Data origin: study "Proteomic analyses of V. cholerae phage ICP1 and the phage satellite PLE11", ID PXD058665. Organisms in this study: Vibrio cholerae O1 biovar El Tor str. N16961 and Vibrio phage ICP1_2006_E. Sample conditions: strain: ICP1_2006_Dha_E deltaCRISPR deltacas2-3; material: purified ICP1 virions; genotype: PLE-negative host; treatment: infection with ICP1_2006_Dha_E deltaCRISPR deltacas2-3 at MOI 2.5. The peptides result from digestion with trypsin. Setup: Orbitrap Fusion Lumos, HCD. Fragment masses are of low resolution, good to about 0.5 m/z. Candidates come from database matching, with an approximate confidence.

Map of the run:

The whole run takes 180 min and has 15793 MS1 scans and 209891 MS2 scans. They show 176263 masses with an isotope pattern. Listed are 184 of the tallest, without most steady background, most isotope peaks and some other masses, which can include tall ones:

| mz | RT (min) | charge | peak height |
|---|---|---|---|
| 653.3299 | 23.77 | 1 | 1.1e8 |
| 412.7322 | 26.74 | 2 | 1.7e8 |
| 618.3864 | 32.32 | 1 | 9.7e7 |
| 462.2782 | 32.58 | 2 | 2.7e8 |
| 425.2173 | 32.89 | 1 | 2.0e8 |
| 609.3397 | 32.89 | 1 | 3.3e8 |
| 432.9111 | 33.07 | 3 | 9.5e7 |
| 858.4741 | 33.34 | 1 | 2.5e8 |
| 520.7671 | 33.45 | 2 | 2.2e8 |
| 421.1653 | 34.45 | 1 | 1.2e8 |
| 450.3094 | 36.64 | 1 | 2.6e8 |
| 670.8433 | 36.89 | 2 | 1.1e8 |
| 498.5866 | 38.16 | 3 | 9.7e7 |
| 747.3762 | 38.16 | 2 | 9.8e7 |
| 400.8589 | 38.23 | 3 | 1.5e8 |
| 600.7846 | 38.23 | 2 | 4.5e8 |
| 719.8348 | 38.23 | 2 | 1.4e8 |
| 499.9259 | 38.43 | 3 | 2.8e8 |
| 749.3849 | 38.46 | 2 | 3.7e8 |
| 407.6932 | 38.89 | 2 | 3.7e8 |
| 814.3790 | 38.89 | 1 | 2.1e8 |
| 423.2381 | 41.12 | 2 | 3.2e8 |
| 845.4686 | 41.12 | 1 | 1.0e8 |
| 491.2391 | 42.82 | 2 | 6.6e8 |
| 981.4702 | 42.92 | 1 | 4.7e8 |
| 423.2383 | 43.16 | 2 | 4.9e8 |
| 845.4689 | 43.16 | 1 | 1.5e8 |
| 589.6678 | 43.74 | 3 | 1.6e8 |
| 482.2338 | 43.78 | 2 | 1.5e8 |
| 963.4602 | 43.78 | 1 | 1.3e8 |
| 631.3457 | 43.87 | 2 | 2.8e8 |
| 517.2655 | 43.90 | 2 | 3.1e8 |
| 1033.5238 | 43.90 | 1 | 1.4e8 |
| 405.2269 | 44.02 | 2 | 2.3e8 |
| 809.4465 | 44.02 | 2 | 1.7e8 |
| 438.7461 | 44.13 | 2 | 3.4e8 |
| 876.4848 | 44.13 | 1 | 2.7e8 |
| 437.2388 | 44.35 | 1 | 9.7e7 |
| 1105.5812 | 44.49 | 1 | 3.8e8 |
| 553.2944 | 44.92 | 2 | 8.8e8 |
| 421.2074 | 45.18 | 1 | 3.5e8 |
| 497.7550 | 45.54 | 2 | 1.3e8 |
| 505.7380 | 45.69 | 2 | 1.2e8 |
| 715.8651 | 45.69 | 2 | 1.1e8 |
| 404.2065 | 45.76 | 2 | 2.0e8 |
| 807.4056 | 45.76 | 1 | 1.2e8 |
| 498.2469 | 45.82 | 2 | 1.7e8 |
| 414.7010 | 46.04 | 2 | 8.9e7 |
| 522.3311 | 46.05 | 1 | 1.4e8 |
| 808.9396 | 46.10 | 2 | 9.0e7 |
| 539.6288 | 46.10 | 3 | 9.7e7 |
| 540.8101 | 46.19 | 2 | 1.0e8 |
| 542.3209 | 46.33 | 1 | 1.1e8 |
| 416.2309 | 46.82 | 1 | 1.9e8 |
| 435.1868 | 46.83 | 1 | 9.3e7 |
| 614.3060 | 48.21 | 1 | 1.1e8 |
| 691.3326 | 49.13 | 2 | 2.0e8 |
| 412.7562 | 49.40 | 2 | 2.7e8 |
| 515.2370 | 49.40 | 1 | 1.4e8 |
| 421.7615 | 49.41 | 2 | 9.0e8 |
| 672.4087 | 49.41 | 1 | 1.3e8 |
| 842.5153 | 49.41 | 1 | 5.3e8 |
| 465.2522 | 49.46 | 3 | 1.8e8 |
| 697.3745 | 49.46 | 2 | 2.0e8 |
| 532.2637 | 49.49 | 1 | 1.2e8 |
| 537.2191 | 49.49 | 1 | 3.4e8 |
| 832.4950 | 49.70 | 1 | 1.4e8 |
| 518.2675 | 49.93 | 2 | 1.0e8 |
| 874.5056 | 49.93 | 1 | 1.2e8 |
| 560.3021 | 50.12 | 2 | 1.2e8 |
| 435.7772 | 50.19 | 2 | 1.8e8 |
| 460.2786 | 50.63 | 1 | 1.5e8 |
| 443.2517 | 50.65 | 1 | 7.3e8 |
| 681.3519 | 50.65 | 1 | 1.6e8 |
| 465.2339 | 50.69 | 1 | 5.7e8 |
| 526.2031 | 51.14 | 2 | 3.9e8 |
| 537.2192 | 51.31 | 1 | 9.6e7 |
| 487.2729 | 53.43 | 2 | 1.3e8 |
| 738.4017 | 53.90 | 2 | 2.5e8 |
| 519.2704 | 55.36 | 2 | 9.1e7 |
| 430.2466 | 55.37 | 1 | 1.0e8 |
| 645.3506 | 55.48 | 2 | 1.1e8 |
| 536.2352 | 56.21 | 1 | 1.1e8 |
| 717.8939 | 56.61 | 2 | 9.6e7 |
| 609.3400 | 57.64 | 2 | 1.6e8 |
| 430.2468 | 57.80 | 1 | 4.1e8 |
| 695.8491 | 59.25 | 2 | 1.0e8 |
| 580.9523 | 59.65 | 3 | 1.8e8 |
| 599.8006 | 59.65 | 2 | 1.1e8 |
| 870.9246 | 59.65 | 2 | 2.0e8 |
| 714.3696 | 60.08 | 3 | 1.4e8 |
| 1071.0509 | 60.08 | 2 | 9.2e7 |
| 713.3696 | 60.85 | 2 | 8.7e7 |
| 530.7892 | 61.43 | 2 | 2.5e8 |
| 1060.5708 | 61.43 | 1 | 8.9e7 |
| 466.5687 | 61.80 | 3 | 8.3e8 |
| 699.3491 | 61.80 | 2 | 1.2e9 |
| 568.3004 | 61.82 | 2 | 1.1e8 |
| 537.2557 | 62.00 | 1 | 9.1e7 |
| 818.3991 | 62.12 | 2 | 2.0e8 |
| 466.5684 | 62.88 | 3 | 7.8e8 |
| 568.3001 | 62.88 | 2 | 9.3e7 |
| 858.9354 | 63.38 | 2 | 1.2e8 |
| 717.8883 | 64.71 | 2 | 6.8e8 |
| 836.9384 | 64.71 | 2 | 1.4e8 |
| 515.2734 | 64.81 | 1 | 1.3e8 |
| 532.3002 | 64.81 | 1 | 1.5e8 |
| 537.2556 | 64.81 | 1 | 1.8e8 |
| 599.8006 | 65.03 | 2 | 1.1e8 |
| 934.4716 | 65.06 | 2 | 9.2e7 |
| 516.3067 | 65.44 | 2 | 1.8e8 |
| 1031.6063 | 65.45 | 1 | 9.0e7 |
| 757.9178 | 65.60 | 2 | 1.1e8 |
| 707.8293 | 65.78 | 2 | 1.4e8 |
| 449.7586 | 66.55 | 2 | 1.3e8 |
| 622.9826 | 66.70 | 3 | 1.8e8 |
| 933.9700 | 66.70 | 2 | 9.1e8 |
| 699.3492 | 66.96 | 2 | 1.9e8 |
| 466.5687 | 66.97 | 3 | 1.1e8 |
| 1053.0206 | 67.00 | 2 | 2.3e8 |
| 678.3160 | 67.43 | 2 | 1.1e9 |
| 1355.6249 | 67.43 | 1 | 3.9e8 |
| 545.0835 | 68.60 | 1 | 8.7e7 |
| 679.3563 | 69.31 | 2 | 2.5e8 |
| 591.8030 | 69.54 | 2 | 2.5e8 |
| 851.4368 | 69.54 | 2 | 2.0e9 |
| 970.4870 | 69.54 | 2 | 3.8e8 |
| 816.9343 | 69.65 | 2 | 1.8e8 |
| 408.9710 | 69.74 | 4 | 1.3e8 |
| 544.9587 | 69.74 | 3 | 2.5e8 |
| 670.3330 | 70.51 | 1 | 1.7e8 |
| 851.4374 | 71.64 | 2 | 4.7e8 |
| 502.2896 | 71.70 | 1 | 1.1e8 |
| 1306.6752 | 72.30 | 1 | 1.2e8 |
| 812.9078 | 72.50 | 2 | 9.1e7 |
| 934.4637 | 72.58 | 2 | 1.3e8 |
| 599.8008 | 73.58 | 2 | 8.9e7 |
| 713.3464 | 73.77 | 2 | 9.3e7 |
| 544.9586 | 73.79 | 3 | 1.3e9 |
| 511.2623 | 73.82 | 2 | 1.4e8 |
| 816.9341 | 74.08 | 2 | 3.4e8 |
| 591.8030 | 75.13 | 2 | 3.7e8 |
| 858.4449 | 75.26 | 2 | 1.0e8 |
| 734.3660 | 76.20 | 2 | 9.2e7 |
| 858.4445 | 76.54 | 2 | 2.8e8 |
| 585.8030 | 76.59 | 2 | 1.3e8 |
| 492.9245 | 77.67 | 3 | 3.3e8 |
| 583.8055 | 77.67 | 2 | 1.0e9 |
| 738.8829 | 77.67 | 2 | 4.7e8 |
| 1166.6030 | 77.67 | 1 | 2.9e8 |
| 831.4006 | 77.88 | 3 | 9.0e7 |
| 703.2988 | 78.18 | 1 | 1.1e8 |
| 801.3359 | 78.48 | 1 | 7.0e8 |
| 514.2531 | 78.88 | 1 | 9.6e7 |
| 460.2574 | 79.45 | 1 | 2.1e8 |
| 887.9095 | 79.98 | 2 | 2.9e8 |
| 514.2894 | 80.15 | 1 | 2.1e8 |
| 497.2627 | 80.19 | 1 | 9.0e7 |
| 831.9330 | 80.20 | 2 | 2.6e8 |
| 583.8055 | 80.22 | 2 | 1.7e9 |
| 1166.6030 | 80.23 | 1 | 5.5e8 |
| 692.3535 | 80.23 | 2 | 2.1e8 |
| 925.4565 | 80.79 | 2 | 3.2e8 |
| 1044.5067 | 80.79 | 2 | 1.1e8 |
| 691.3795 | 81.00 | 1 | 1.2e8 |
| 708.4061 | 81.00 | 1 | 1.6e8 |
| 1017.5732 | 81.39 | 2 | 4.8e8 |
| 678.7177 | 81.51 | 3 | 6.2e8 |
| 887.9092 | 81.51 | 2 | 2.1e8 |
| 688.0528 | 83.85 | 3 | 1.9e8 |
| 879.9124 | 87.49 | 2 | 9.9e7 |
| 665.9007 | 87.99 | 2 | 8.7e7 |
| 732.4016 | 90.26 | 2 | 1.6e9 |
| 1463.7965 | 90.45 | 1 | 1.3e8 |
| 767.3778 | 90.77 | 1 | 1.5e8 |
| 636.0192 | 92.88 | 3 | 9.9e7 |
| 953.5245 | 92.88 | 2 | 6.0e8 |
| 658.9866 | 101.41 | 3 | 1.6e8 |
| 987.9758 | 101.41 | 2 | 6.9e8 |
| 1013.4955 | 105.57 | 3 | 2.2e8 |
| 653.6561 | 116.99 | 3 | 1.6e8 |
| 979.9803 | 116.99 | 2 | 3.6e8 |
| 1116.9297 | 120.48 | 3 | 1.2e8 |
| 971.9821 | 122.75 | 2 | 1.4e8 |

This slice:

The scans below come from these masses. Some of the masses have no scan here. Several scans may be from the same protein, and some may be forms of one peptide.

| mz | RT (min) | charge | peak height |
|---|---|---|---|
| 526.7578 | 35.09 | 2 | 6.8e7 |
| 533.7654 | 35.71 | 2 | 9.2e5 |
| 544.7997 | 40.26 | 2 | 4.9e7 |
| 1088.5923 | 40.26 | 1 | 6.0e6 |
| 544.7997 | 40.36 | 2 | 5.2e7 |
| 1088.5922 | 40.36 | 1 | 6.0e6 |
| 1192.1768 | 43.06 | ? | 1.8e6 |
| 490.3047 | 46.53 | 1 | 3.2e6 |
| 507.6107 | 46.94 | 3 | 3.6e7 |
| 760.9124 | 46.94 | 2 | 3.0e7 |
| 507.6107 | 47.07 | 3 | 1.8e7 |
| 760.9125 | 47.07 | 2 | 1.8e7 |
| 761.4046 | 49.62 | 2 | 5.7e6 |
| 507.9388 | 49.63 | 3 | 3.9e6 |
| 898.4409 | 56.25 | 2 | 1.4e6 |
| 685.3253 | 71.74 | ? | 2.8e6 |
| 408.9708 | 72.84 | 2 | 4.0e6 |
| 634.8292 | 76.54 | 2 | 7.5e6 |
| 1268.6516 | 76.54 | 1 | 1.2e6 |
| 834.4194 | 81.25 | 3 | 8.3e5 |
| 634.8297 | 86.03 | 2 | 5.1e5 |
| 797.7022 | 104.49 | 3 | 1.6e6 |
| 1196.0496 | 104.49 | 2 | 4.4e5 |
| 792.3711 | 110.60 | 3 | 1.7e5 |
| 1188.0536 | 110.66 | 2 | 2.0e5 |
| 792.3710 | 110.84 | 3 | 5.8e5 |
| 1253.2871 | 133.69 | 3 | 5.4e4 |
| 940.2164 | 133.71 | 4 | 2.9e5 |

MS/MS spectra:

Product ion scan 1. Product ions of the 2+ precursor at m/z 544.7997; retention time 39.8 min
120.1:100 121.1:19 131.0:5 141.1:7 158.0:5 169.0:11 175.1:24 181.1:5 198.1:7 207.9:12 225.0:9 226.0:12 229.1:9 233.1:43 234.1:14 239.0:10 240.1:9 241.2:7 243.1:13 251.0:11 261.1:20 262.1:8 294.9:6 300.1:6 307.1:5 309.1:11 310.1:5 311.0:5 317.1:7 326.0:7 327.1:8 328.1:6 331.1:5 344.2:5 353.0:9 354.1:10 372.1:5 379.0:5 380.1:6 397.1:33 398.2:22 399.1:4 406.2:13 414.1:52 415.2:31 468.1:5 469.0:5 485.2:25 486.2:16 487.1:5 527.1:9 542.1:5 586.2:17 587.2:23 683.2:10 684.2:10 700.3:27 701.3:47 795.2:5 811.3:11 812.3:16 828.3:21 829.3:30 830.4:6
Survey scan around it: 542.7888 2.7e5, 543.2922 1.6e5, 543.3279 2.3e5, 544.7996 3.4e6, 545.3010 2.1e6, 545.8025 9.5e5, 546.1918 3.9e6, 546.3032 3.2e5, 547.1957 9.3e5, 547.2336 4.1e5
Ranking:
1. FLQNTAPAAR: 99%
Source protein: Conserved structural protein (ORF84, F1D1A6, Vibrio phage ICP1)
Marked peaks:
175.1	y1 +R
317.1	y3 +AA
414.1	y4 +P
700.3	y7 +NTA
828.3	y8 +Q
261.1	b2 +FL
158.0	y1-NH3
300.1	y3-NH3
397.1	y4-NH3
468.1	y5-NH3
683.2	y7-NH3
811.3	y8-NH3
243.1	b2-H2O
372.1	b3-NH3
587.2	b5-NH3
233.1	a2
485.2	y5 or b4-H2O
586.2	y6 or b5-H2O

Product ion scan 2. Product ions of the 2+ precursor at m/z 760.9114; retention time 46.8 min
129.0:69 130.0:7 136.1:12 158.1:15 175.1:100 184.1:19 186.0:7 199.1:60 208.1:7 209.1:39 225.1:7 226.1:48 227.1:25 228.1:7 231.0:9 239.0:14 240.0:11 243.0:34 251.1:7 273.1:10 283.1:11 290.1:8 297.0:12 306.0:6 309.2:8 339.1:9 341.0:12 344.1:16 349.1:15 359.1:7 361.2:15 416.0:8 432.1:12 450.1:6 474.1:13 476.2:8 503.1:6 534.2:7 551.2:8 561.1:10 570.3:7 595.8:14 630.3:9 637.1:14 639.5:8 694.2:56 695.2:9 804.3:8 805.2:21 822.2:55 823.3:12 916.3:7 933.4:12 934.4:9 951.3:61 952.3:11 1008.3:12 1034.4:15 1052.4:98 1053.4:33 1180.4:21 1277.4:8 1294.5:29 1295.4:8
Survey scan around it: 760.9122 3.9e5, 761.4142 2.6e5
Ranking:
1. LLNKTEQGYIADR: 99%
Source protein: Conserved structural protein (ORF84, F1D1A6, Vibrio phage ICP1)
Marked peaks:
175.1	y1 +R
290.1	y2 +D
361.2	y3 +A
474.1	y4 +I
637.1	y5 +Y
694.2	y6 +G
822.2	y7 +Q
951.3	y8 +E
476.2	y8^2
1052.4	y9 +T
1180.4	y10 +K
1294.5	y11 +N
341.0	b3 +LLN
570.3	b5 +KT
344.1	y3-NH3
804.3	y7-H2O
805.2	y7-NH3
933.4	y8-H2O
1034.4	y9-H2O
1277.4	y11-NH3
209.1	b2-H2O
199.1	a2
695.2	y6 isotope
823.3	y7 isotope
952.3	y8 isotope
1053.4	y9 isotope
1295.4	y11 isotope

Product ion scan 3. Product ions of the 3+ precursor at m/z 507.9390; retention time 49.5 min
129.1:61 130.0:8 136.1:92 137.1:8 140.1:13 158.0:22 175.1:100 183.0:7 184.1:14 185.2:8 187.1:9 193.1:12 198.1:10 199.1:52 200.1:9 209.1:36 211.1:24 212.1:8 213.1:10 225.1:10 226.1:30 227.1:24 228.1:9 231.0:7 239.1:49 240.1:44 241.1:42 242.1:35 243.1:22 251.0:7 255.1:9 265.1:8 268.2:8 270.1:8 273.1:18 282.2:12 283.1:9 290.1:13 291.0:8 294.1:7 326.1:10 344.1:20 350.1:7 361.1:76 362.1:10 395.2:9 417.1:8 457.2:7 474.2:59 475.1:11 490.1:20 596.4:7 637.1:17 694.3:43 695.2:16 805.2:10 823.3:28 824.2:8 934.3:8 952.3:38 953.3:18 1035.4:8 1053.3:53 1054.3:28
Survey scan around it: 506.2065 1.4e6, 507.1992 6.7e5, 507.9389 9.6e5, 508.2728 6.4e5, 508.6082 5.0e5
Relative to scan 2, the neutral mass is about 0.99 Da heavier. Recurring here: that scan's y1, y2, y3, y4, y5 and y6.
Ranking:
1. LLNKTEQ(deam)GYIADR: 95%
Source protein: Conserved structural protein (ORF84, F1D1A6, Vibrio phage ICP1)
Marked peaks:
175.1	y1 +R
290.1	y2 +D
361.1	y3 +A
474.2	y4 +I
637.1	y5 +Y
694.3	y6 +G
823.3	y7 +Q(deam)
952.3	y8 +E
1053.3	y9 +T
350.1	b6^2
158.0	y1-NH3
273.1	y2-NH3
344.1	y3-NH3
457.2	y4-NH3
934.3	y8-H2O
1035.4	y9-H2O
209.1	b2-H2O
199.1	a2
136.1	imm Y
362.1	y3 isotope
475.1	y4 isotope
695.2	y6 isotope
824.2	y7 isotope
953.3	y8 isotope
1054.3	y9 isotope

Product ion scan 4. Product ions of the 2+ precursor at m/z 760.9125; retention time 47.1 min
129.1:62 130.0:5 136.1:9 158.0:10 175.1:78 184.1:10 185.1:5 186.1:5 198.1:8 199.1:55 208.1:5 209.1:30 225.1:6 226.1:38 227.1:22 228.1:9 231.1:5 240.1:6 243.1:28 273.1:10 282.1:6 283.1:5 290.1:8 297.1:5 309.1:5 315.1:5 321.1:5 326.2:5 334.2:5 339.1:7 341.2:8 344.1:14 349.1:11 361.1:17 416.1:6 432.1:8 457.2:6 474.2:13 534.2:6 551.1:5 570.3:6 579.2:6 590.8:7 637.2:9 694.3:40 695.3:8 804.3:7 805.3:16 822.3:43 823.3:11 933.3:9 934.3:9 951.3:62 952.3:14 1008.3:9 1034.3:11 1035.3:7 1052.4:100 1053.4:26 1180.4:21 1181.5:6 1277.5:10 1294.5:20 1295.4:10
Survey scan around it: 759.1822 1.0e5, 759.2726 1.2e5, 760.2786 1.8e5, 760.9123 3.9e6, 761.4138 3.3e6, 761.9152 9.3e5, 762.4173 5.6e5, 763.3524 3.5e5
The same precursor as scan 2 and at about the same time. Recurring here: scan 2's y4, y5, y6, y7, y8, y9, y10 and y11.
Ranking:
1. LLNKTEQGYIADR: 99%
Source protein: Conserved structural protein (ORF84, F1D1A6, Vibrio phage ICP1)
Marked peaks:
175.1	y1 +R
290.1	y2 +D
361.1	y3 +A
474.2	y4 +I
637.2	y5 +Y
694.3	y6 +G
822.3	y7 +Q
951.3	y8 +E
1052.4	y9 +T
1180.4	y10 +K
590.8	y10^2
1294.5	y11 +N
227.1	b2 +LL
341.2	b3 +N
570.3	b5 +KT
158.0	y1-NH3
273.1	y2-NH3
344.1	y3-NH3
457.2	y4-NH3
804.3	y7-H2O
805.3	y7-NH3
933.3	y8-H2O
1034.3	y9-H2O
1277.5	y11-NH3
209.1	b2-H2O
199.1	a2
136.1	imm Y
695.3	y6 isotope
823.3	y7 isotope
952.3	y8 isotope
1053.4	y9 isotope
1181.5	y10 isotope
1295.4	y11 isotope

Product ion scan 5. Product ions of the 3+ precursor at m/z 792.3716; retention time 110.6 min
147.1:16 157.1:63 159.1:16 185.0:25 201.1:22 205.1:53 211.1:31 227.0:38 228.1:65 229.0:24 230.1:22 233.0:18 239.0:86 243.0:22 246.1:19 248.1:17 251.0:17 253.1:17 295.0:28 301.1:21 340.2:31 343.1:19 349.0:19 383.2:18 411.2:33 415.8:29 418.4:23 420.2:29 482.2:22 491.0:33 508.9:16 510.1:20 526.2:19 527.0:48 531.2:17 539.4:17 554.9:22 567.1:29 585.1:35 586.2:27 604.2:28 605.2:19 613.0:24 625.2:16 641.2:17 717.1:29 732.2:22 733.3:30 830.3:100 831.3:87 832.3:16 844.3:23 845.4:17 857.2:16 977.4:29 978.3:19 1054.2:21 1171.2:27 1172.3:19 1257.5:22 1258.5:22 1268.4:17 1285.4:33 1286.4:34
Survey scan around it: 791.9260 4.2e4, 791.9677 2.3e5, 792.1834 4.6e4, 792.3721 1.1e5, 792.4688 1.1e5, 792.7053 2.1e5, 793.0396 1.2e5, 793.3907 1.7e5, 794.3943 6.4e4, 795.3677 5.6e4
Ranking:
1. TMGEWHDQADNIFPELAACVK: 99%
Source protein: Conserved structural protein (ORF84, F1D1A6, Vibrio phage ICP1)
Marked peaks:
147.1	y1 +K
246.1	y2 +V
349.0	y3 +C
420.2	y4 +A
491.0	y5 +A
604.2	y6 +L
733.3	y7 +E
830.3	y8 +P
415.8	y8^2
977.4	y9 +F
233.0	b2 +TM
857.2	b7
1171.2	b10 +QAD
1285.4	b11 +N
228.1	y2-H2O
1268.4	b11-NH3
205.1	a2
159.1	imm W
978.3	y9 isotope
1172.3	b10 isotope

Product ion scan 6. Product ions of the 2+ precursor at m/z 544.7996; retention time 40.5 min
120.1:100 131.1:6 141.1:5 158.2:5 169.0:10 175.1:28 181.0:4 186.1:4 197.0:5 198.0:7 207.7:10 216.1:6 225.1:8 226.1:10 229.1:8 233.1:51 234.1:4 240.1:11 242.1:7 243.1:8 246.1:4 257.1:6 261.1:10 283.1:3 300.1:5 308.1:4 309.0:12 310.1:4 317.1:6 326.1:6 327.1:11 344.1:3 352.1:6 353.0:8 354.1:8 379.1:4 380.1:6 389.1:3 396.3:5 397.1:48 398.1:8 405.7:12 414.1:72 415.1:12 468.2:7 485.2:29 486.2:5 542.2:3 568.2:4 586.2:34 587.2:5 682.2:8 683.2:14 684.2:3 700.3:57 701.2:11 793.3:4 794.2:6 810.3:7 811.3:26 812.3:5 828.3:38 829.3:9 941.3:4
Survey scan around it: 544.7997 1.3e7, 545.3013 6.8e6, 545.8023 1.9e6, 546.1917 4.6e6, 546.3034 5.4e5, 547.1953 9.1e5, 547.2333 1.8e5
The same precursor as scan 1. Recurring here: that scan's b2, y1, y3, y4, y7 and y8.
Ranking:
1. FLQNTAPAAR: 99%
Source protein: Conserved structural protein (ORF84, F1D1A6, Vibrio phage ICP1)
Marked peaks:
175.1	y1 +R
246.1	y2 +A
317.1	y3 +A
414.1	y4 +P
586.2	y6 +TA
700.3	y7 +N
828.3	y8 +Q
941.3	y9 +L
261.1	b2 +FL
389.1	b3 +Q
229.1	y2-NH3
300.1	y3-NH3
397.1	y4-NH3
468.2	y5-NH3
568.2	y6-H2O
682.2	y7-H2O
683.2	y7-NH3
810.3	y8-H2O
811.3	y8-NH3
405.7	y8-H2O^2
233.1	a2
485.2	y5 or b4-H2O
398.1	y4-NH3 isotope
415.1	y4 isotope
684.2	y7-NH3 isotope
701.2	y7 isotope
812.3	y8-NH3 isotope
829.3	y8 isotope

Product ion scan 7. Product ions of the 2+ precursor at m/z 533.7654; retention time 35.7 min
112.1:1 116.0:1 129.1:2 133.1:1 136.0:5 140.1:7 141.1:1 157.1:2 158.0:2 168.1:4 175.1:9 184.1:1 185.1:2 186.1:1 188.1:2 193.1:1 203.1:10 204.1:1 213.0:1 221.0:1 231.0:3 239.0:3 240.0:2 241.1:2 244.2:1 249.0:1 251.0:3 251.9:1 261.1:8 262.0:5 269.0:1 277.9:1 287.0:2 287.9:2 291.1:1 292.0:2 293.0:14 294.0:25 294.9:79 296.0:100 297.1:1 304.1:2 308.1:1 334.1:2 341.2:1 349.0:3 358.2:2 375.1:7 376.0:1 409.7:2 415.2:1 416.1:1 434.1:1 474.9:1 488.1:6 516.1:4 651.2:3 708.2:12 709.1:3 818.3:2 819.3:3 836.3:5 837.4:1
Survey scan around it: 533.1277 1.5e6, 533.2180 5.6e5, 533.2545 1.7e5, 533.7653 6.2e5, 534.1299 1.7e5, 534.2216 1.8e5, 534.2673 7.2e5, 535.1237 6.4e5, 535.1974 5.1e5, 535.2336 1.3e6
Ranking: no reliable match

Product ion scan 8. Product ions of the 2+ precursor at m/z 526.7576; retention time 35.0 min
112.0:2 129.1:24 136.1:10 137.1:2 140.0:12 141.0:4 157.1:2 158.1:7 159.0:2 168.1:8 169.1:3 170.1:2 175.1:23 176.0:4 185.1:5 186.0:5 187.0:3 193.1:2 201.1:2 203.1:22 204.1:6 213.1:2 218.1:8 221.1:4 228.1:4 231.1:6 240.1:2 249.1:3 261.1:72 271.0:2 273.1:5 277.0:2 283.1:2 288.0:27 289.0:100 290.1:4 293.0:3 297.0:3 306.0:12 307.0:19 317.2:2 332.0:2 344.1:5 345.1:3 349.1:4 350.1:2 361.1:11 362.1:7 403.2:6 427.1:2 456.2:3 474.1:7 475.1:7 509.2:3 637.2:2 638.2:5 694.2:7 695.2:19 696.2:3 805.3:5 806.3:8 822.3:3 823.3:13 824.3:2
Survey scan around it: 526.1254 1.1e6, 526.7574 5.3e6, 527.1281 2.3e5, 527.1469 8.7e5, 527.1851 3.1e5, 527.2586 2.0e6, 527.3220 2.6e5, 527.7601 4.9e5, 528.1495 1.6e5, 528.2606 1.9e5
Relative to scan 2, this peptide measures about 468.31 Da lighter. Shared peaks include that scan's y1, y2, y3, y4, y5, y6 and y7.
Ranking:
1. TEQGYIADR: 99%
Source protein: Conserved structural protein (ORF84, F1D1A6, Vibrio phage ICP1)
Marked peaks:
175.1	y1 +R
290.1	y2 +D
361.1	y3 +A
474.1	y4 +I
637.2	y5 +Y
694.2	y6 +G
822.3	y7 +Q
231.1	b2 +TE
157.1	y1-H2O
273.1	y2-NH3
344.1	y3-NH3
456.2	y4-H2O
805.3	y7-NH3
213.1	b2-H2O
203.1	a2
136.1	imm Y

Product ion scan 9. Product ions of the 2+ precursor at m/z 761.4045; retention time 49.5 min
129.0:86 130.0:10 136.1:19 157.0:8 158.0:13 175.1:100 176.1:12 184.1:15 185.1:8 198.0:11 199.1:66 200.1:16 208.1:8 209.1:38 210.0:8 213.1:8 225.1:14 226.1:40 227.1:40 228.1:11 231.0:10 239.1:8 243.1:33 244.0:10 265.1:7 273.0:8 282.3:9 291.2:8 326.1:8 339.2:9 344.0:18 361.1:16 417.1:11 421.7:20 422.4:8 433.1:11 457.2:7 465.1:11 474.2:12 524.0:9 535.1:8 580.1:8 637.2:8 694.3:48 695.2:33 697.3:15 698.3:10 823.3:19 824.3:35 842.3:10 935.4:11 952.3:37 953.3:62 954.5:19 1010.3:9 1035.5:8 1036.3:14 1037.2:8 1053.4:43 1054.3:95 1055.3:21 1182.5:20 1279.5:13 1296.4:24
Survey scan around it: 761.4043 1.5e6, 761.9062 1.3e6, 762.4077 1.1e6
Same neutral mass as scan 3, in a different charge state and at about the same time. The peaks in common include that scan's y1, y3, y4, y5, y6, y7, y8 and y9.
Ranking:
1. LLNKTEQ(deam)GYIADR: 98%
Source protein: Conserved structural protein (ORF84, F1D1A6, Vibrio phage ICP1)
Marked peaks:
175.1	y1 +R
361.1	y3 +AD
474.2	y4 +I
637.2	y5 +Y
694.3	y6 +G
823.3	y7 +Q(deam)
952.3	y8 +E
1053.4	y9 +T
157.0	y1-H2O
158.0	y1-NH3
273.0	y2-NH3
344.0	y3-NH3
457.2	y4-NH3
935.4	y8-NH3
1035.5	y9-H2O
209.1	b2-H2O
199.1	a2
136.1	imm Y

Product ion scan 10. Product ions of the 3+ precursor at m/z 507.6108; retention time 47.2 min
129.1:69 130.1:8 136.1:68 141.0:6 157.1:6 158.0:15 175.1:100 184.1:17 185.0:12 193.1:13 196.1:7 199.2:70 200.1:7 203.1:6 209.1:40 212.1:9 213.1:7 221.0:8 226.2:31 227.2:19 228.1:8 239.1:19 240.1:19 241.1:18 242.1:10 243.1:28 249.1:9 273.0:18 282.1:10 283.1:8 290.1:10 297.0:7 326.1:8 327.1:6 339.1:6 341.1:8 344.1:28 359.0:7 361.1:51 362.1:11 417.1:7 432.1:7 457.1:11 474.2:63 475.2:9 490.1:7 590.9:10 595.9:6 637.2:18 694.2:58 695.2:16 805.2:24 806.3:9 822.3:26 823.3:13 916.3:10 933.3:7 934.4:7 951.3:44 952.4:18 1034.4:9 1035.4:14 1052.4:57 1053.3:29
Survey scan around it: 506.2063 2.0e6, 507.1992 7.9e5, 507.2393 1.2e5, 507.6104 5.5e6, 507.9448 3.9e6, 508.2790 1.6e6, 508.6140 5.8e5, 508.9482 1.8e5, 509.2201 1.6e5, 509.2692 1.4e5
The same neutral mass as scan 4, in a different charge state and at about the same time. The peaks in common include that scan's y3, y4, y5, y6, y7, y8, y9 and y10^2.
Ranking:
1. LLNKTEQGYIADR: 99%
Source protein: Conserved structural protein (ORF84, F1D1A6, Vibrio phage ICP1)
Marked peaks:
175.1	y1 +R
290.1	y2 +D
361.1	y3 +A
474.2	y4 +I
637.2	y5 +Y
694.2	y6 +G
822.3	y7 +Q
951.3	y8 +E
1052.4	y9 +T
590.9	y10^2 +K
432.1	y11^3 +N
341.1	b3 +LLN
157.1	y1-H2O
158.0	y1-NH3
273.0	y2-NH3
344.1	y3-NH3
457.1	y4-NH3
933.3	y8-H2O
1034.4	y9-H2O
1035.4	y9-NH3
209.1	b2-H2O
199.2	a2
136.1	imm Y
362.1	y3 isotope
475.2	y4 isotope
695.2	y6 isotope
823.3	y7 isotope
952.4	y8 isotope
1053.3	y9 isotope

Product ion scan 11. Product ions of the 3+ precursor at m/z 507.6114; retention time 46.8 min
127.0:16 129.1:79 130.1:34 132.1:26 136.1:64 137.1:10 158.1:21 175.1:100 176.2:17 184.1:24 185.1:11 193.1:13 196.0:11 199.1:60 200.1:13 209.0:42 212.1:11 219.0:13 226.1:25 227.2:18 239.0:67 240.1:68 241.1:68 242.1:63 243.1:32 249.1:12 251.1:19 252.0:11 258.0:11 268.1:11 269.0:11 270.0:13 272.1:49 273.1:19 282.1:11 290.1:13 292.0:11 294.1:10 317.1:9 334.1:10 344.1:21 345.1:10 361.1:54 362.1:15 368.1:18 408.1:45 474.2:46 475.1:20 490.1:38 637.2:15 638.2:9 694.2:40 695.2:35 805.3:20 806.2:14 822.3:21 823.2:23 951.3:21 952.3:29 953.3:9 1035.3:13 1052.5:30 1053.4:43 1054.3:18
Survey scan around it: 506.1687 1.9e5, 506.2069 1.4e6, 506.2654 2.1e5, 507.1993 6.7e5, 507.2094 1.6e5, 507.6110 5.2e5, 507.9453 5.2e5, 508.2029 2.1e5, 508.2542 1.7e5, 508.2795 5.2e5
The same precursor as scan 10 and at about the same time. Recurring here: scan 10's y2, y3, y4, y5, y6, y7, y8 and y9.
Ranking:
1. LLNKTEQGYIADR: 99%
Source protein: Conserved structural protein (ORF84, F1D1A6, Vibrio phage ICP1)
Marked peaks:
175.1	y1 +R
290.1	y2 +D
361.1	y3 +A
474.2	y4 +I
637.2	y5 +Y
694.2	y6 +G
822.3	y7 +Q
951.3	y8 +E
1052.5	y9 +T
158.1	y1-NH3
344.1	y3-NH3
805.3	y7-NH3
199.1	a2
136.1	imm Y
362.1	y3 isotope

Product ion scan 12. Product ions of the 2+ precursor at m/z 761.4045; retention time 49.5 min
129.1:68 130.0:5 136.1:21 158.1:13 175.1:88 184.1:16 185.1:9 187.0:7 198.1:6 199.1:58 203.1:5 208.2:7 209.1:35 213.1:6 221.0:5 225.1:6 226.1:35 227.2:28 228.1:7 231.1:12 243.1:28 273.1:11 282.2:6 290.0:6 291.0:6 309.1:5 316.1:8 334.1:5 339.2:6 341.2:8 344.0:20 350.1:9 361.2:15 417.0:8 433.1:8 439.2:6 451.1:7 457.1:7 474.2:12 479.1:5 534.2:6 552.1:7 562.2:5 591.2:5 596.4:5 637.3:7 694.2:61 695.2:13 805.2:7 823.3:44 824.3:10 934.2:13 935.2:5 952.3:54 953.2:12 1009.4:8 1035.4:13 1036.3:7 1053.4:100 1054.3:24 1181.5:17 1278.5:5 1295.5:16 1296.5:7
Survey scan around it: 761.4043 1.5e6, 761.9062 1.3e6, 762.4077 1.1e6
Same precursor as scan 9 and at about the same time. Recurring here: that scan's y1, y3, y4, y5, y6, y7, y8 and y9.
Ranking:
1. LLNKTEQ(deam)GYIADR: 98%
Source protein: Conserved structural protein (ORF84, F1D1A6, Vibrio phage ICP1)
Marked peaks:
175.1	y1 +R
290.0	y2 +D
361.2	y3 +A
474.2	y4 +I
637.3	y5 +Y
694.2	y6 +G
823.3	y7 +Q(deam)
952.3	y8 +E
1053.4	y9 +T
1181.5	y10 +K
591.2	y10^2
1295.5	y11 +N
341.2	b3 +LLN
350.1	b6^2 +KTE
158.1	y1-NH3
273.1	y2-NH3
344.0	y3-NH3
457.1	y4-NH3
805.2	y7-H2O
934.2	y8-H2O
1035.4	y9-H2O
1278.5	y11-NH3
209.1	b2-H2O
451.1	b4-H2O
552.1	b5-H2O
199.1	a2
136.1	imm Y
695.2	y6 isotope
824.3	y7 isotope
953.2	y8 isotope
1054.3	y9 isotope
1296.5	y11 isotope

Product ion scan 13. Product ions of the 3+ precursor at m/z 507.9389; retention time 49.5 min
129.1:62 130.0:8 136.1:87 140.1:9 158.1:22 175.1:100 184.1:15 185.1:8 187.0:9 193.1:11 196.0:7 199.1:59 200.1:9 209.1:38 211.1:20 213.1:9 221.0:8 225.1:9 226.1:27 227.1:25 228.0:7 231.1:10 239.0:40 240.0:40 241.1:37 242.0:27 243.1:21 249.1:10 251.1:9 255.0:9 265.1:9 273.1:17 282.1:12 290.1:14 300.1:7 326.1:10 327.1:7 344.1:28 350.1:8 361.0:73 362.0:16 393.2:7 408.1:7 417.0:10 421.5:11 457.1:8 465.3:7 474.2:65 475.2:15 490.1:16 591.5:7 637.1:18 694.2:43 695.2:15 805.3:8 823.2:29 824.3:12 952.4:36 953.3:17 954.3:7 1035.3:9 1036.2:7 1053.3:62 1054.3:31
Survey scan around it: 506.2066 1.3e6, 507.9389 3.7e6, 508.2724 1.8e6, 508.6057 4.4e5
Same precursor as scan 3 and at about the same time. Shared peaks include scan 3's y2, y3, y4, y5, y6, y7, y8 and y9.
Ranking:
1. LLNKTEQ(deam)GYIADR: 95%
Source protein: Conserved structural protein (ORF84, F1D1A6, Vibrio phage ICP1)
Marked peaks:
175.1	y1 +R
290.1	y2 +D
361.0	y3 +A
474.2	y4 +I
637.1	y5 +Y
694.2	y6 +G
823.2	y7 +Q(deam)
952.4	y8 +E
1053.3	y9 +T
591.5	y10^2 +K
350.1	b6^2
457.1	y4-NH3
805.3	y7-H2O
1035.3	y9-H2O
209.1	b2-H2O
199.1	a2
136.1	imm Y
362.0	y3 isotope
475.2	y4 isotope
695.2	y6 isotope
824.3	y7 isotope
953.3	y8 isotope
1036.2	y9-H2O isotope
1054.3	y9 isotope

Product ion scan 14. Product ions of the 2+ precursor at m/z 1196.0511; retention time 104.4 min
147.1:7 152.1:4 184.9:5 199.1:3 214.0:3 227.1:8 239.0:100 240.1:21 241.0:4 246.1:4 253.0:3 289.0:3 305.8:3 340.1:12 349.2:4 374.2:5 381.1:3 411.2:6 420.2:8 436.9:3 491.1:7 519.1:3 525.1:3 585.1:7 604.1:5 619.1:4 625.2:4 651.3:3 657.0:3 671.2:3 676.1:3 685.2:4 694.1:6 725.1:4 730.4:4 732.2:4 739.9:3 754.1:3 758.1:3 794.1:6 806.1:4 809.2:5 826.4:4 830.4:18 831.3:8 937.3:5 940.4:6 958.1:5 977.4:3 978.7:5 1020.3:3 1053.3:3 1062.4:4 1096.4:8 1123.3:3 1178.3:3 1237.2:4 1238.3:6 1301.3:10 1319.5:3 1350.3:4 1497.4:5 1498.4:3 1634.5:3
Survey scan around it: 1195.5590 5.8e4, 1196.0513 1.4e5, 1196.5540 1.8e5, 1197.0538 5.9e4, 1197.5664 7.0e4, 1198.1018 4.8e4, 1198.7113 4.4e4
Relative to scan 5, this peptide measures about 15.99 Da heavier. The peaks in common include scan 5's y1, y2, y3, y4, y5, y8 and y9. Shifted by that mass: that scan's b11 to 1301.3.
Ranking:
1. TM(ox)GEWHDQADNIFPELAACVK: 98%
Source protein: Conserved structural protein (ORF84, F1D1A6, Vibrio phage ICP1)
Marked peaks:
147.1	y1 +K
246.1	y2 +V
349.2	y3 +C
420.2	y4 +A
491.1	y5 +A
830.4	y8 +PEL
977.4	y9 +F
1319.5	y12 +DNI
305.8	b3 +TM(ox)G
758.1	b6 +EWH
1301.3	b11
831.3	y8 isotope

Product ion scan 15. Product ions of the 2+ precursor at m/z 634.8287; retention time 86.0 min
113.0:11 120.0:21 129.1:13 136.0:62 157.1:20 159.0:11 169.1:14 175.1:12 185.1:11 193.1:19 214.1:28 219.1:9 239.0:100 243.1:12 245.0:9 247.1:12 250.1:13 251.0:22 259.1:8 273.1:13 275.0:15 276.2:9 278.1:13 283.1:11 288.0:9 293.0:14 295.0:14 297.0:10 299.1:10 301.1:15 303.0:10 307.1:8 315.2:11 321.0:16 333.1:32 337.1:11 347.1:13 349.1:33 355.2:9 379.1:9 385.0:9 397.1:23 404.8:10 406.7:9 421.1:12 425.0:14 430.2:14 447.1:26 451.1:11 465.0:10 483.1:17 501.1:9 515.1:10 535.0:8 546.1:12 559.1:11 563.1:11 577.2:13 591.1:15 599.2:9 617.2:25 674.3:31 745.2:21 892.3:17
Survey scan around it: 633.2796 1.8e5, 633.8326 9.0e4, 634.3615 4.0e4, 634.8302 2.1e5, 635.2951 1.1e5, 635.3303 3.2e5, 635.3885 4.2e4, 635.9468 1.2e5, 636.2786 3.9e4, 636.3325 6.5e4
Ranking:
1. VGGYFAGAVNWK: 99%
Source protein: Conserved structural protein (ORF84, F1D1A6, Vibrio phage ICP1)
Marked peaks:
333.1	y2 +WK
447.1	y3 +N
546.1	y4 +V
617.2	y5 +A
674.3	y6 +G
745.2	y7 +A
892.3	y8 +F
157.1	b2 +VG
214.1	b3 +G
315.2	y2-H2O
430.2	y3-NH3
599.2	y5-H2O
577.2	b6-H2O
349.1	a4
129.1	a2 or y1-H2O
120.0	imm F
136.0	imm Y
159.0	imm W

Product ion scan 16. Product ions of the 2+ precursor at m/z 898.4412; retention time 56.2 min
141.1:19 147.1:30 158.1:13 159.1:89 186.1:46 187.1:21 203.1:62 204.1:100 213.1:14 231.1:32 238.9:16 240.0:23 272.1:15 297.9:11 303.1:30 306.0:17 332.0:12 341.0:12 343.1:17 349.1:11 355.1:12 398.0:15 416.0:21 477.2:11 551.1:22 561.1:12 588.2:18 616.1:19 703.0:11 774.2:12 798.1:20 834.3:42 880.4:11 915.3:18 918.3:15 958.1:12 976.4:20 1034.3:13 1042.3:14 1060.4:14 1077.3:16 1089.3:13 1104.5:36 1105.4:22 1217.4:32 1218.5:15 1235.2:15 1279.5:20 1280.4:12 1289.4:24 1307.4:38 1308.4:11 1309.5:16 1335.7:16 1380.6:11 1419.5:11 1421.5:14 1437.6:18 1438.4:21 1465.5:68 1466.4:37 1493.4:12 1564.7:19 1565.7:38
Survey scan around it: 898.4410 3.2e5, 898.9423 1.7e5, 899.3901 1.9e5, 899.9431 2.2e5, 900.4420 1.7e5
Relative to scan 8, this peptide measures about 743.37 Da heavier. Recurring here: scan 8's b2. Moved by the same mass: scan 8's y1 to 918.3 (y8 here), y3 to 1104.5 (y10 here), y4 to 1217.4 (y11 here), y5 to 1380.6 (y12 here), y6 to 1437.6 (y13 here).
Ranking:
1. TEQGYIADRN(deam)ASWVGK: 90%
Source protein: Conserved structural protein (ORF84, F1D1A6, Vibrio phage ICP1)
Marked peaks:
147.1	y1 +K
204.1	y2 +G
303.1	y3 +V
918.3	y8
1104.5	y10 +AD
1217.4	y11 +I
1380.6	y12 +Y
1437.6	y13 +G
1565.7	y14 +Q
231.1	b2 +TE
416.0	b4 +QG
1034.3	b9
1307.4	b12 +N(deam)AS
186.1	y2-H2O
213.1	b2-H2O
341.0	b3-H2O
1289.4	b12-H2O
203.1	a2
551.1	a5
1279.5	a12
1564.7	a14
159.1	imm W
1105.4	y10 isotope
1218.5	y11 isotope
1308.4	b12 isotope

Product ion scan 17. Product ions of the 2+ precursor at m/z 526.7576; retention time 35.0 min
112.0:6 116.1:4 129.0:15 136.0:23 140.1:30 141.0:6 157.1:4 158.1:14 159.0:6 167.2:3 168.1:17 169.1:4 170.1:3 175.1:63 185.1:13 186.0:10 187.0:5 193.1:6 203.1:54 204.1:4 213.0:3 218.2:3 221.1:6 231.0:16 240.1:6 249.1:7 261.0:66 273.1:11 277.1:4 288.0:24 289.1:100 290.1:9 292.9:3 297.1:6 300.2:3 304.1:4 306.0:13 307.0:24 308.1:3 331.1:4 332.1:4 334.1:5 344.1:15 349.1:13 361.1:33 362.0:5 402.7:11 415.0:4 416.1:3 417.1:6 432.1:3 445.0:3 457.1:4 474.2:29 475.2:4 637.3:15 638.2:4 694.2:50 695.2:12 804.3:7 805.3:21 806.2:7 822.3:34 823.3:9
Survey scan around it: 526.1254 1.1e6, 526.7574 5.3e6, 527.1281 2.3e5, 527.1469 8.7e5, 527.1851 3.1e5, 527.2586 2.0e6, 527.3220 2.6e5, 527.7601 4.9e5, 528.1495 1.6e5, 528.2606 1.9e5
Same precursor as scan 8 and at about the same time. Recurring here: scan 8's b2, y1, y3, y4, y5, y6 and y7.
Ranking:
1. TEQGYIADR: 99%
Source protein: Conserved structural protein (ORF84, F1D1A6, Vibrio phage ICP1)
Marked peaks:
175.1	y1 +R
361.1	y3 +AD
474.2	y4 +I
637.3	y5 +Y
694.2	y6 +G
822.3	y7 +Q
231.0	b2 +TE
416.1	b4 +QG
157.1	y1-H2O
158.1	y1-NH3
273.1	y2-NH3
344.1	y3-NH3
457.1	y4-NH3
804.3	y7-H2O
805.3	y7-NH3
402.7	y7-H2O^2
213.0	b2-H2O
203.1	a2
331.1	a3
136.0	imm Y
362.0	y3 isotope
475.2	y4 isotope
638.2	y5 isotope
695.2	y6 isotope
806.2	y7-NH3 isotope
823.3	y7 isotope

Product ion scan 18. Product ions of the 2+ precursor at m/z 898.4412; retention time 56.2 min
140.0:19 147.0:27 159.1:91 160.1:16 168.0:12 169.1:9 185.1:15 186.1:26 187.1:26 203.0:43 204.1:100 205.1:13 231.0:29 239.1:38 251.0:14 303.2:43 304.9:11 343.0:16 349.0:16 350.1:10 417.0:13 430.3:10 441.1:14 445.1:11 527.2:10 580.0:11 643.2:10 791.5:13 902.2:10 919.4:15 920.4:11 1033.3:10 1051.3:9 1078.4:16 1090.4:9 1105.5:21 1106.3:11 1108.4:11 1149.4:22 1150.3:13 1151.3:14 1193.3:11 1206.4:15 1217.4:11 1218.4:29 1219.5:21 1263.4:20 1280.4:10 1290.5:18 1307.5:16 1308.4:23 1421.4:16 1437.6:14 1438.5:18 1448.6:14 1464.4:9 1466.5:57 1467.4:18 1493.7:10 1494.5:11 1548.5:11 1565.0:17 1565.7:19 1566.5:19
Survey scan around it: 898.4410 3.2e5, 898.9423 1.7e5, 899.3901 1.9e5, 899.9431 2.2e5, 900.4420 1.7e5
Same precursor as scan 16 and at about the same time. Shared peaks include scan 16's b2, b12, y1, y2, y3, y11, y13 and y14.
Ranking:
1. TEQGYIADRN(deam)ASWVGK: 75%
2. TEQ(deam)GYIADRNASWVGK: 15%
Source protein: Conserved structural protein (ORF84, F1D1A6, Vibrio phage ICP1)
Marked peaks, assuming the first:
147.0	y1 +K
204.1	y2 +G
303.2	y3 +V
1033.3	y9
1217.4	y11 +IA
1437.6	y13 +GY
1565.7	y14 +Q
231.0	b2 +TE
1149.4	b10
1307.5	b12 +AS
186.1	y2-H2O
1290.5	b12-NH3
203.0	a2
159.1	imm W
1150.3	b10 isotope

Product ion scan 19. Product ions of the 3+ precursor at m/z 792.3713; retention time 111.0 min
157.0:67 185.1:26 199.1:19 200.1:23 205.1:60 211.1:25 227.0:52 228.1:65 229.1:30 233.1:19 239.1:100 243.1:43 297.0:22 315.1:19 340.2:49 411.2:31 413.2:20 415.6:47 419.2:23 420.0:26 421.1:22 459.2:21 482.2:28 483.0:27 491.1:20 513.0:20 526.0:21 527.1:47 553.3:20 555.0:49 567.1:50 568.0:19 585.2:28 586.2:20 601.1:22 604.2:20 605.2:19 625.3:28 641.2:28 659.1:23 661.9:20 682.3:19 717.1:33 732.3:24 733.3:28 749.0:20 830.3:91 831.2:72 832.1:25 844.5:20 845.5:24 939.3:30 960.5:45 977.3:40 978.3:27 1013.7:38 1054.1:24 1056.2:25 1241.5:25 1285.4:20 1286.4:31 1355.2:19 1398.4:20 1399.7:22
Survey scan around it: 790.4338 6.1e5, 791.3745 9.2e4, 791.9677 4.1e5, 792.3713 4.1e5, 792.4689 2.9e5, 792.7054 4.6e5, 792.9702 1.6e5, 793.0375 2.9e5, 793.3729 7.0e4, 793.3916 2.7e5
The same precursor as scan 5 and at about the same time. Recurring here: that scan's b2, b11, y5, y6, y7, y8 and y9.
Ranking:
1. TMGEWHDQADNIFPELAACVK: 99%
Source protein: Conserved structural protein (ORF84, F1D1A6, Vibrio phage ICP1)
Marked peaks:
491.1	y5
604.2	y6 +L
733.3	y7 +E
830.3	y8 +P
977.3	y9 +F
233.1	b2 +TM
419.2	b4 +GE
1285.4	b11
1398.4	b12 +I
1013.7	b18^2
228.1	y2-H2O
205.1	a2

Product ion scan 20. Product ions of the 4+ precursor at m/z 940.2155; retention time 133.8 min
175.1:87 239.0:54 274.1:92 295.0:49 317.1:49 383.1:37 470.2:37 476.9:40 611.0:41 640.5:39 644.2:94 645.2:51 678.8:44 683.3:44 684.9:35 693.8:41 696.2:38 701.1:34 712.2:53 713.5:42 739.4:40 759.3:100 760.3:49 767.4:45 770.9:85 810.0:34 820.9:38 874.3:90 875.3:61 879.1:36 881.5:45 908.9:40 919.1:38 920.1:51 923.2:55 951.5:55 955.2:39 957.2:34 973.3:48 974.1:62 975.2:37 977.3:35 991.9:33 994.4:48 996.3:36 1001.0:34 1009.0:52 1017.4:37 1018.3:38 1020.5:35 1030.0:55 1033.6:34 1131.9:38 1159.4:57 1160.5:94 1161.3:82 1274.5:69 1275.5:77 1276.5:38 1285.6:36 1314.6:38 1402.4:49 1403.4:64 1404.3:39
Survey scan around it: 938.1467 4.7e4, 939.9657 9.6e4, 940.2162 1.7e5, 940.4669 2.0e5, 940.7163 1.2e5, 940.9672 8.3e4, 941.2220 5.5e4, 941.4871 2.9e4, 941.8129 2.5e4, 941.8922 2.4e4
Ranking:
1. VSFM(ox)HGGTNAIGTSHWSDLVQIKDWVDDQIEVR as its M+1 isotope: 90%
2. VSFM(ox)HGGTNAIGTSHWSDLVQIKDWVDDQ(deam)IEVR: 5%
Source protein: Conserved structural protein (ORF84, F1D1A6, Vibrio phage ICP1)
Marked peaks, assuming the first:
175.1	y1 +R
274.1	y2 +V
644.2	y5 +QIE
759.3	y6 +D
874.3	y7 +D
973.3	y8 +V
1159.4	y9 +W
1274.5	y10 +D
1030.0	y17^2
1285.6	y21^2
1018.3	b10
951.5	b18^2
645.2	y5 isotope
760.3	y6 isotope
875.3	y7 isotope

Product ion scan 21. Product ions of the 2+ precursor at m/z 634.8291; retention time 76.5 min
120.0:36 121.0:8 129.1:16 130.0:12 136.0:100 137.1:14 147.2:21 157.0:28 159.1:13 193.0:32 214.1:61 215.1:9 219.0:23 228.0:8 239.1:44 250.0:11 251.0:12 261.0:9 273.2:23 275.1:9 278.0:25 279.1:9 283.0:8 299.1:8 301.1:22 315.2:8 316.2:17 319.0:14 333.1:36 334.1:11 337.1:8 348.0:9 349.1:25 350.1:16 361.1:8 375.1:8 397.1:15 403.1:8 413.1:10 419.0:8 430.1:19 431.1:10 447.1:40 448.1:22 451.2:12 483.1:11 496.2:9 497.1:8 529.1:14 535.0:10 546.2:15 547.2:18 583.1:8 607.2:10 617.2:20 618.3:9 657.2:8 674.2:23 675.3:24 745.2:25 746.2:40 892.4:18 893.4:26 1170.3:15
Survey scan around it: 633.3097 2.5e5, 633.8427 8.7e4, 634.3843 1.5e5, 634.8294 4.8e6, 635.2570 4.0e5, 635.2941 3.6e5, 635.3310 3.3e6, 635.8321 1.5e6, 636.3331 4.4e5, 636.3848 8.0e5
The same precursor as scan 15, but 10 min earlier. Recurring here: scan 15's b3, y2, y3, y4, y5, y6, y7 and y8.
Ranking:
1. VGGYFAGAVNWK: 99%
Source protein: Conserved structural protein (ORF84, F1D1A6, Vibrio phage ICP1)
Marked peaks:
147.2	y1 +K
333.1	y2 +W
447.1	y3 +N
546.2	y4 +V
617.2	y5 +A
674.2	y6 +G
745.2	y7 +A
892.4	y8 +F
157.0	b2 +VG
214.1	b3 +G
315.2	y2-H2O
430.1	y3-NH3
529.1	y4-NH3
657.2	y6-NH3
349.1	a4
496.2	a5
129.1	a2 or y1-H2O
120.0	imm F
136.0	imm Y
159.1	imm W
618.3	y5 isotope

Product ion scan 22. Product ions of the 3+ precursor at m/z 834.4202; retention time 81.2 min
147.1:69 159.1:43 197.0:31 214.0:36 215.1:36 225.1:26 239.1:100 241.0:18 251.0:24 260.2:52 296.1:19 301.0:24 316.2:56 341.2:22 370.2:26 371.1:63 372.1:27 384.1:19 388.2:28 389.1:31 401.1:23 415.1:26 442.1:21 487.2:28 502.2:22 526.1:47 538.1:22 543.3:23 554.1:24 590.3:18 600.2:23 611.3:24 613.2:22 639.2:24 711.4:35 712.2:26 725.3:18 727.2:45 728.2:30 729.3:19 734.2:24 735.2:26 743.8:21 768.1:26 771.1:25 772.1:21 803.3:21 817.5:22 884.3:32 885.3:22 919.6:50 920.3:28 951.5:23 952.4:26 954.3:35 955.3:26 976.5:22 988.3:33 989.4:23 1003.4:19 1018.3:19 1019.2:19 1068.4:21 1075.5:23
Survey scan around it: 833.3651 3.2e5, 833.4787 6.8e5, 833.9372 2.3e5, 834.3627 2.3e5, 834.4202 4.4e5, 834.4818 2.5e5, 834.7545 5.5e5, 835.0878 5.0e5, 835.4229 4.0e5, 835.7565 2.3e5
Ranking:
1. VSFM(ox)HGGTNAIGTSHWSDLVQIK: 85%
Source protein: Conserved structural protein (ORF84, F1D1A6, Vibrio phage ICP1)
Marked peaks:
147.1	y1 +K
260.2	y2 +I
388.2	y3 +Q
487.2	y4 +V
600.2	y5 +L
988.3	y8 +WSD
1018.3	b10
951.5	b18^2
370.2	y3-H2O
371.1	y3-NH3
159.1	imm W
989.4	y8 isotope

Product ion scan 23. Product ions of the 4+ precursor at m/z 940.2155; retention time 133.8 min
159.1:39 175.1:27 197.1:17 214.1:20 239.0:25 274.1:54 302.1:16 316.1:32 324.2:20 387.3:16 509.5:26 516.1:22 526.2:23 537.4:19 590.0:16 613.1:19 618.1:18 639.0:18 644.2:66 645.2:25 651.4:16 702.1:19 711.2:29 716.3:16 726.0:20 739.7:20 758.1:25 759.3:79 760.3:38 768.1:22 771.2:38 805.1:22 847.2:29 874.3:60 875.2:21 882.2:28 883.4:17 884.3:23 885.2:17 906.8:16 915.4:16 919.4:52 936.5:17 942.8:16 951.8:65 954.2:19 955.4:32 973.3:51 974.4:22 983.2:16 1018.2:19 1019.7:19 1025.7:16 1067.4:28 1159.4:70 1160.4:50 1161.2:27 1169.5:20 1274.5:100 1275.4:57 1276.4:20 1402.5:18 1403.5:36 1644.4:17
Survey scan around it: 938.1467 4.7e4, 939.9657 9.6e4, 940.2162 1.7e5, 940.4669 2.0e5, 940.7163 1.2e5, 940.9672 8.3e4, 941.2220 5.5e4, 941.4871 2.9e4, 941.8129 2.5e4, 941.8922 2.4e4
Ranking:
1. VSFM(ox)HGGTNAIGTSHWSDLVQIKDWVDDQIEVR as its M+1 isotope: 85%
Source protein: Conserved structural protein (ORF84, F1D1A6, Vibrio phage ICP1)
Marked peaks:
175.1	y1 +R
274.1	y2 +V
516.1	y4 +IE
644.2	y5 +Q
759.3	y6 +D
874.3	y7 +D
973.3	y8 +V
1159.4	y9 +W
1274.5	y10 +D
1402.5	y11 +K
618.1	b5
951.8	b18^2
955.4	y8-H2O
316.1	b3-H2O
942.8	b18-NH3^2 or b18-H2O^2
1169.5	b22-NH3^2 or b22-H2O^2
760.3	y6 isotope
875.2	y7 isotope
974.4	y8 isotope
1160.4	y9 isotope
1275.4	y10 isotope

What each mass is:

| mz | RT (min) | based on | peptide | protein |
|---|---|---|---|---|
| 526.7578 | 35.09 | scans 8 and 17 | TEQGYIADR | ORF84 |
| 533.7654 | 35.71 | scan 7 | unknown | - |
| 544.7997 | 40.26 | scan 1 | FLQNTAPAAR | ORF84 |
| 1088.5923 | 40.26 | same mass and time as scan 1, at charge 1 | FLQNTAPAAR | ORF84 |
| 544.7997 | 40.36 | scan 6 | FLQNTAPAAR | ORF84 |
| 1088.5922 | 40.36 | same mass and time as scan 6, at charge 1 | FLQNTAPAAR | ORF84 |
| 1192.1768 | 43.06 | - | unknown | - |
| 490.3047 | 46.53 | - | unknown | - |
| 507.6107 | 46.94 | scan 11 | LLNKTEQGYIADR | ORF84 |
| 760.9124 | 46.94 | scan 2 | LLNKTEQGYIADR | ORF84 |
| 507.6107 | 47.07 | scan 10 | LLNKTEQGYIADR | ORF84 |
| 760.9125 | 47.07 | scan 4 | LLNKTEQGYIADR | ORF84 |
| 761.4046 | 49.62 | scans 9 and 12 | LLNKTEQ(deam)GYIADR | ORF84 |
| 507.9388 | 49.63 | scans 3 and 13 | LLNKTEQ(deam)GYIADR | ORF84 |
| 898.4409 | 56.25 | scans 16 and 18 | TEQGYIADRN(deam)ASWVGK | ORF84 |
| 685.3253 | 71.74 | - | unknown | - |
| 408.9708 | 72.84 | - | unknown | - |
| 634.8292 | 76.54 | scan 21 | VGGYFAGAVNWK | ORF84 |
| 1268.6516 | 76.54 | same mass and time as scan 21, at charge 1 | VGGYFAGAVNWK | ORF84 |
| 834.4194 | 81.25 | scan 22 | VSFM(ox)HGGTNAIGTSHWSDLVQIK | ORF84 |
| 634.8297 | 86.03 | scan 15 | VGGYFAGAVNWK | ORF84 |
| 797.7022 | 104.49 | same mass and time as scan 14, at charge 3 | TM(ox)GEWHDQADNIFPELAACVK | ORF84 |
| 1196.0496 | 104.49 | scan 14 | TM(ox)GEWHDQADNIFPELAACVK | ORF84 |
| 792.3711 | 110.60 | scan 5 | TMGEWHDQADNIFPELAACVK | ORF84 |
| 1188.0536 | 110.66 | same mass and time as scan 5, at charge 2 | TMGEWHDQADNIFPELAACVK | ORF84 |
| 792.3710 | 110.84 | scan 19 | TMGEWHDQADNIFPELAACVK | ORF84 |
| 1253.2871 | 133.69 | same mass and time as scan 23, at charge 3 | VSFM(ox)HGGTNAIGTSHWSDLVQIKDWVDDQIEVR as its M+1 isotope | ORF84 |
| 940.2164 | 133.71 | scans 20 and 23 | VSFM(ox)HGGTNAIGTSHWSDLVQIKDWVDDQIEVR as its M+1 isotope | ORF84 |

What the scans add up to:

- Scans 1, 2, 3, 4, 5, 6, 8, 9, 10, 11, 12, 13, 14, 15, 16, 17, 18, 19, 20, 21, 22 and 23: 8 peptides of Conserved structural protein (ORF84, F1D1A6, Vibrio phage ICP1). These scans cover residues 266-308, 315-334 and 338-370 of its 463 residues.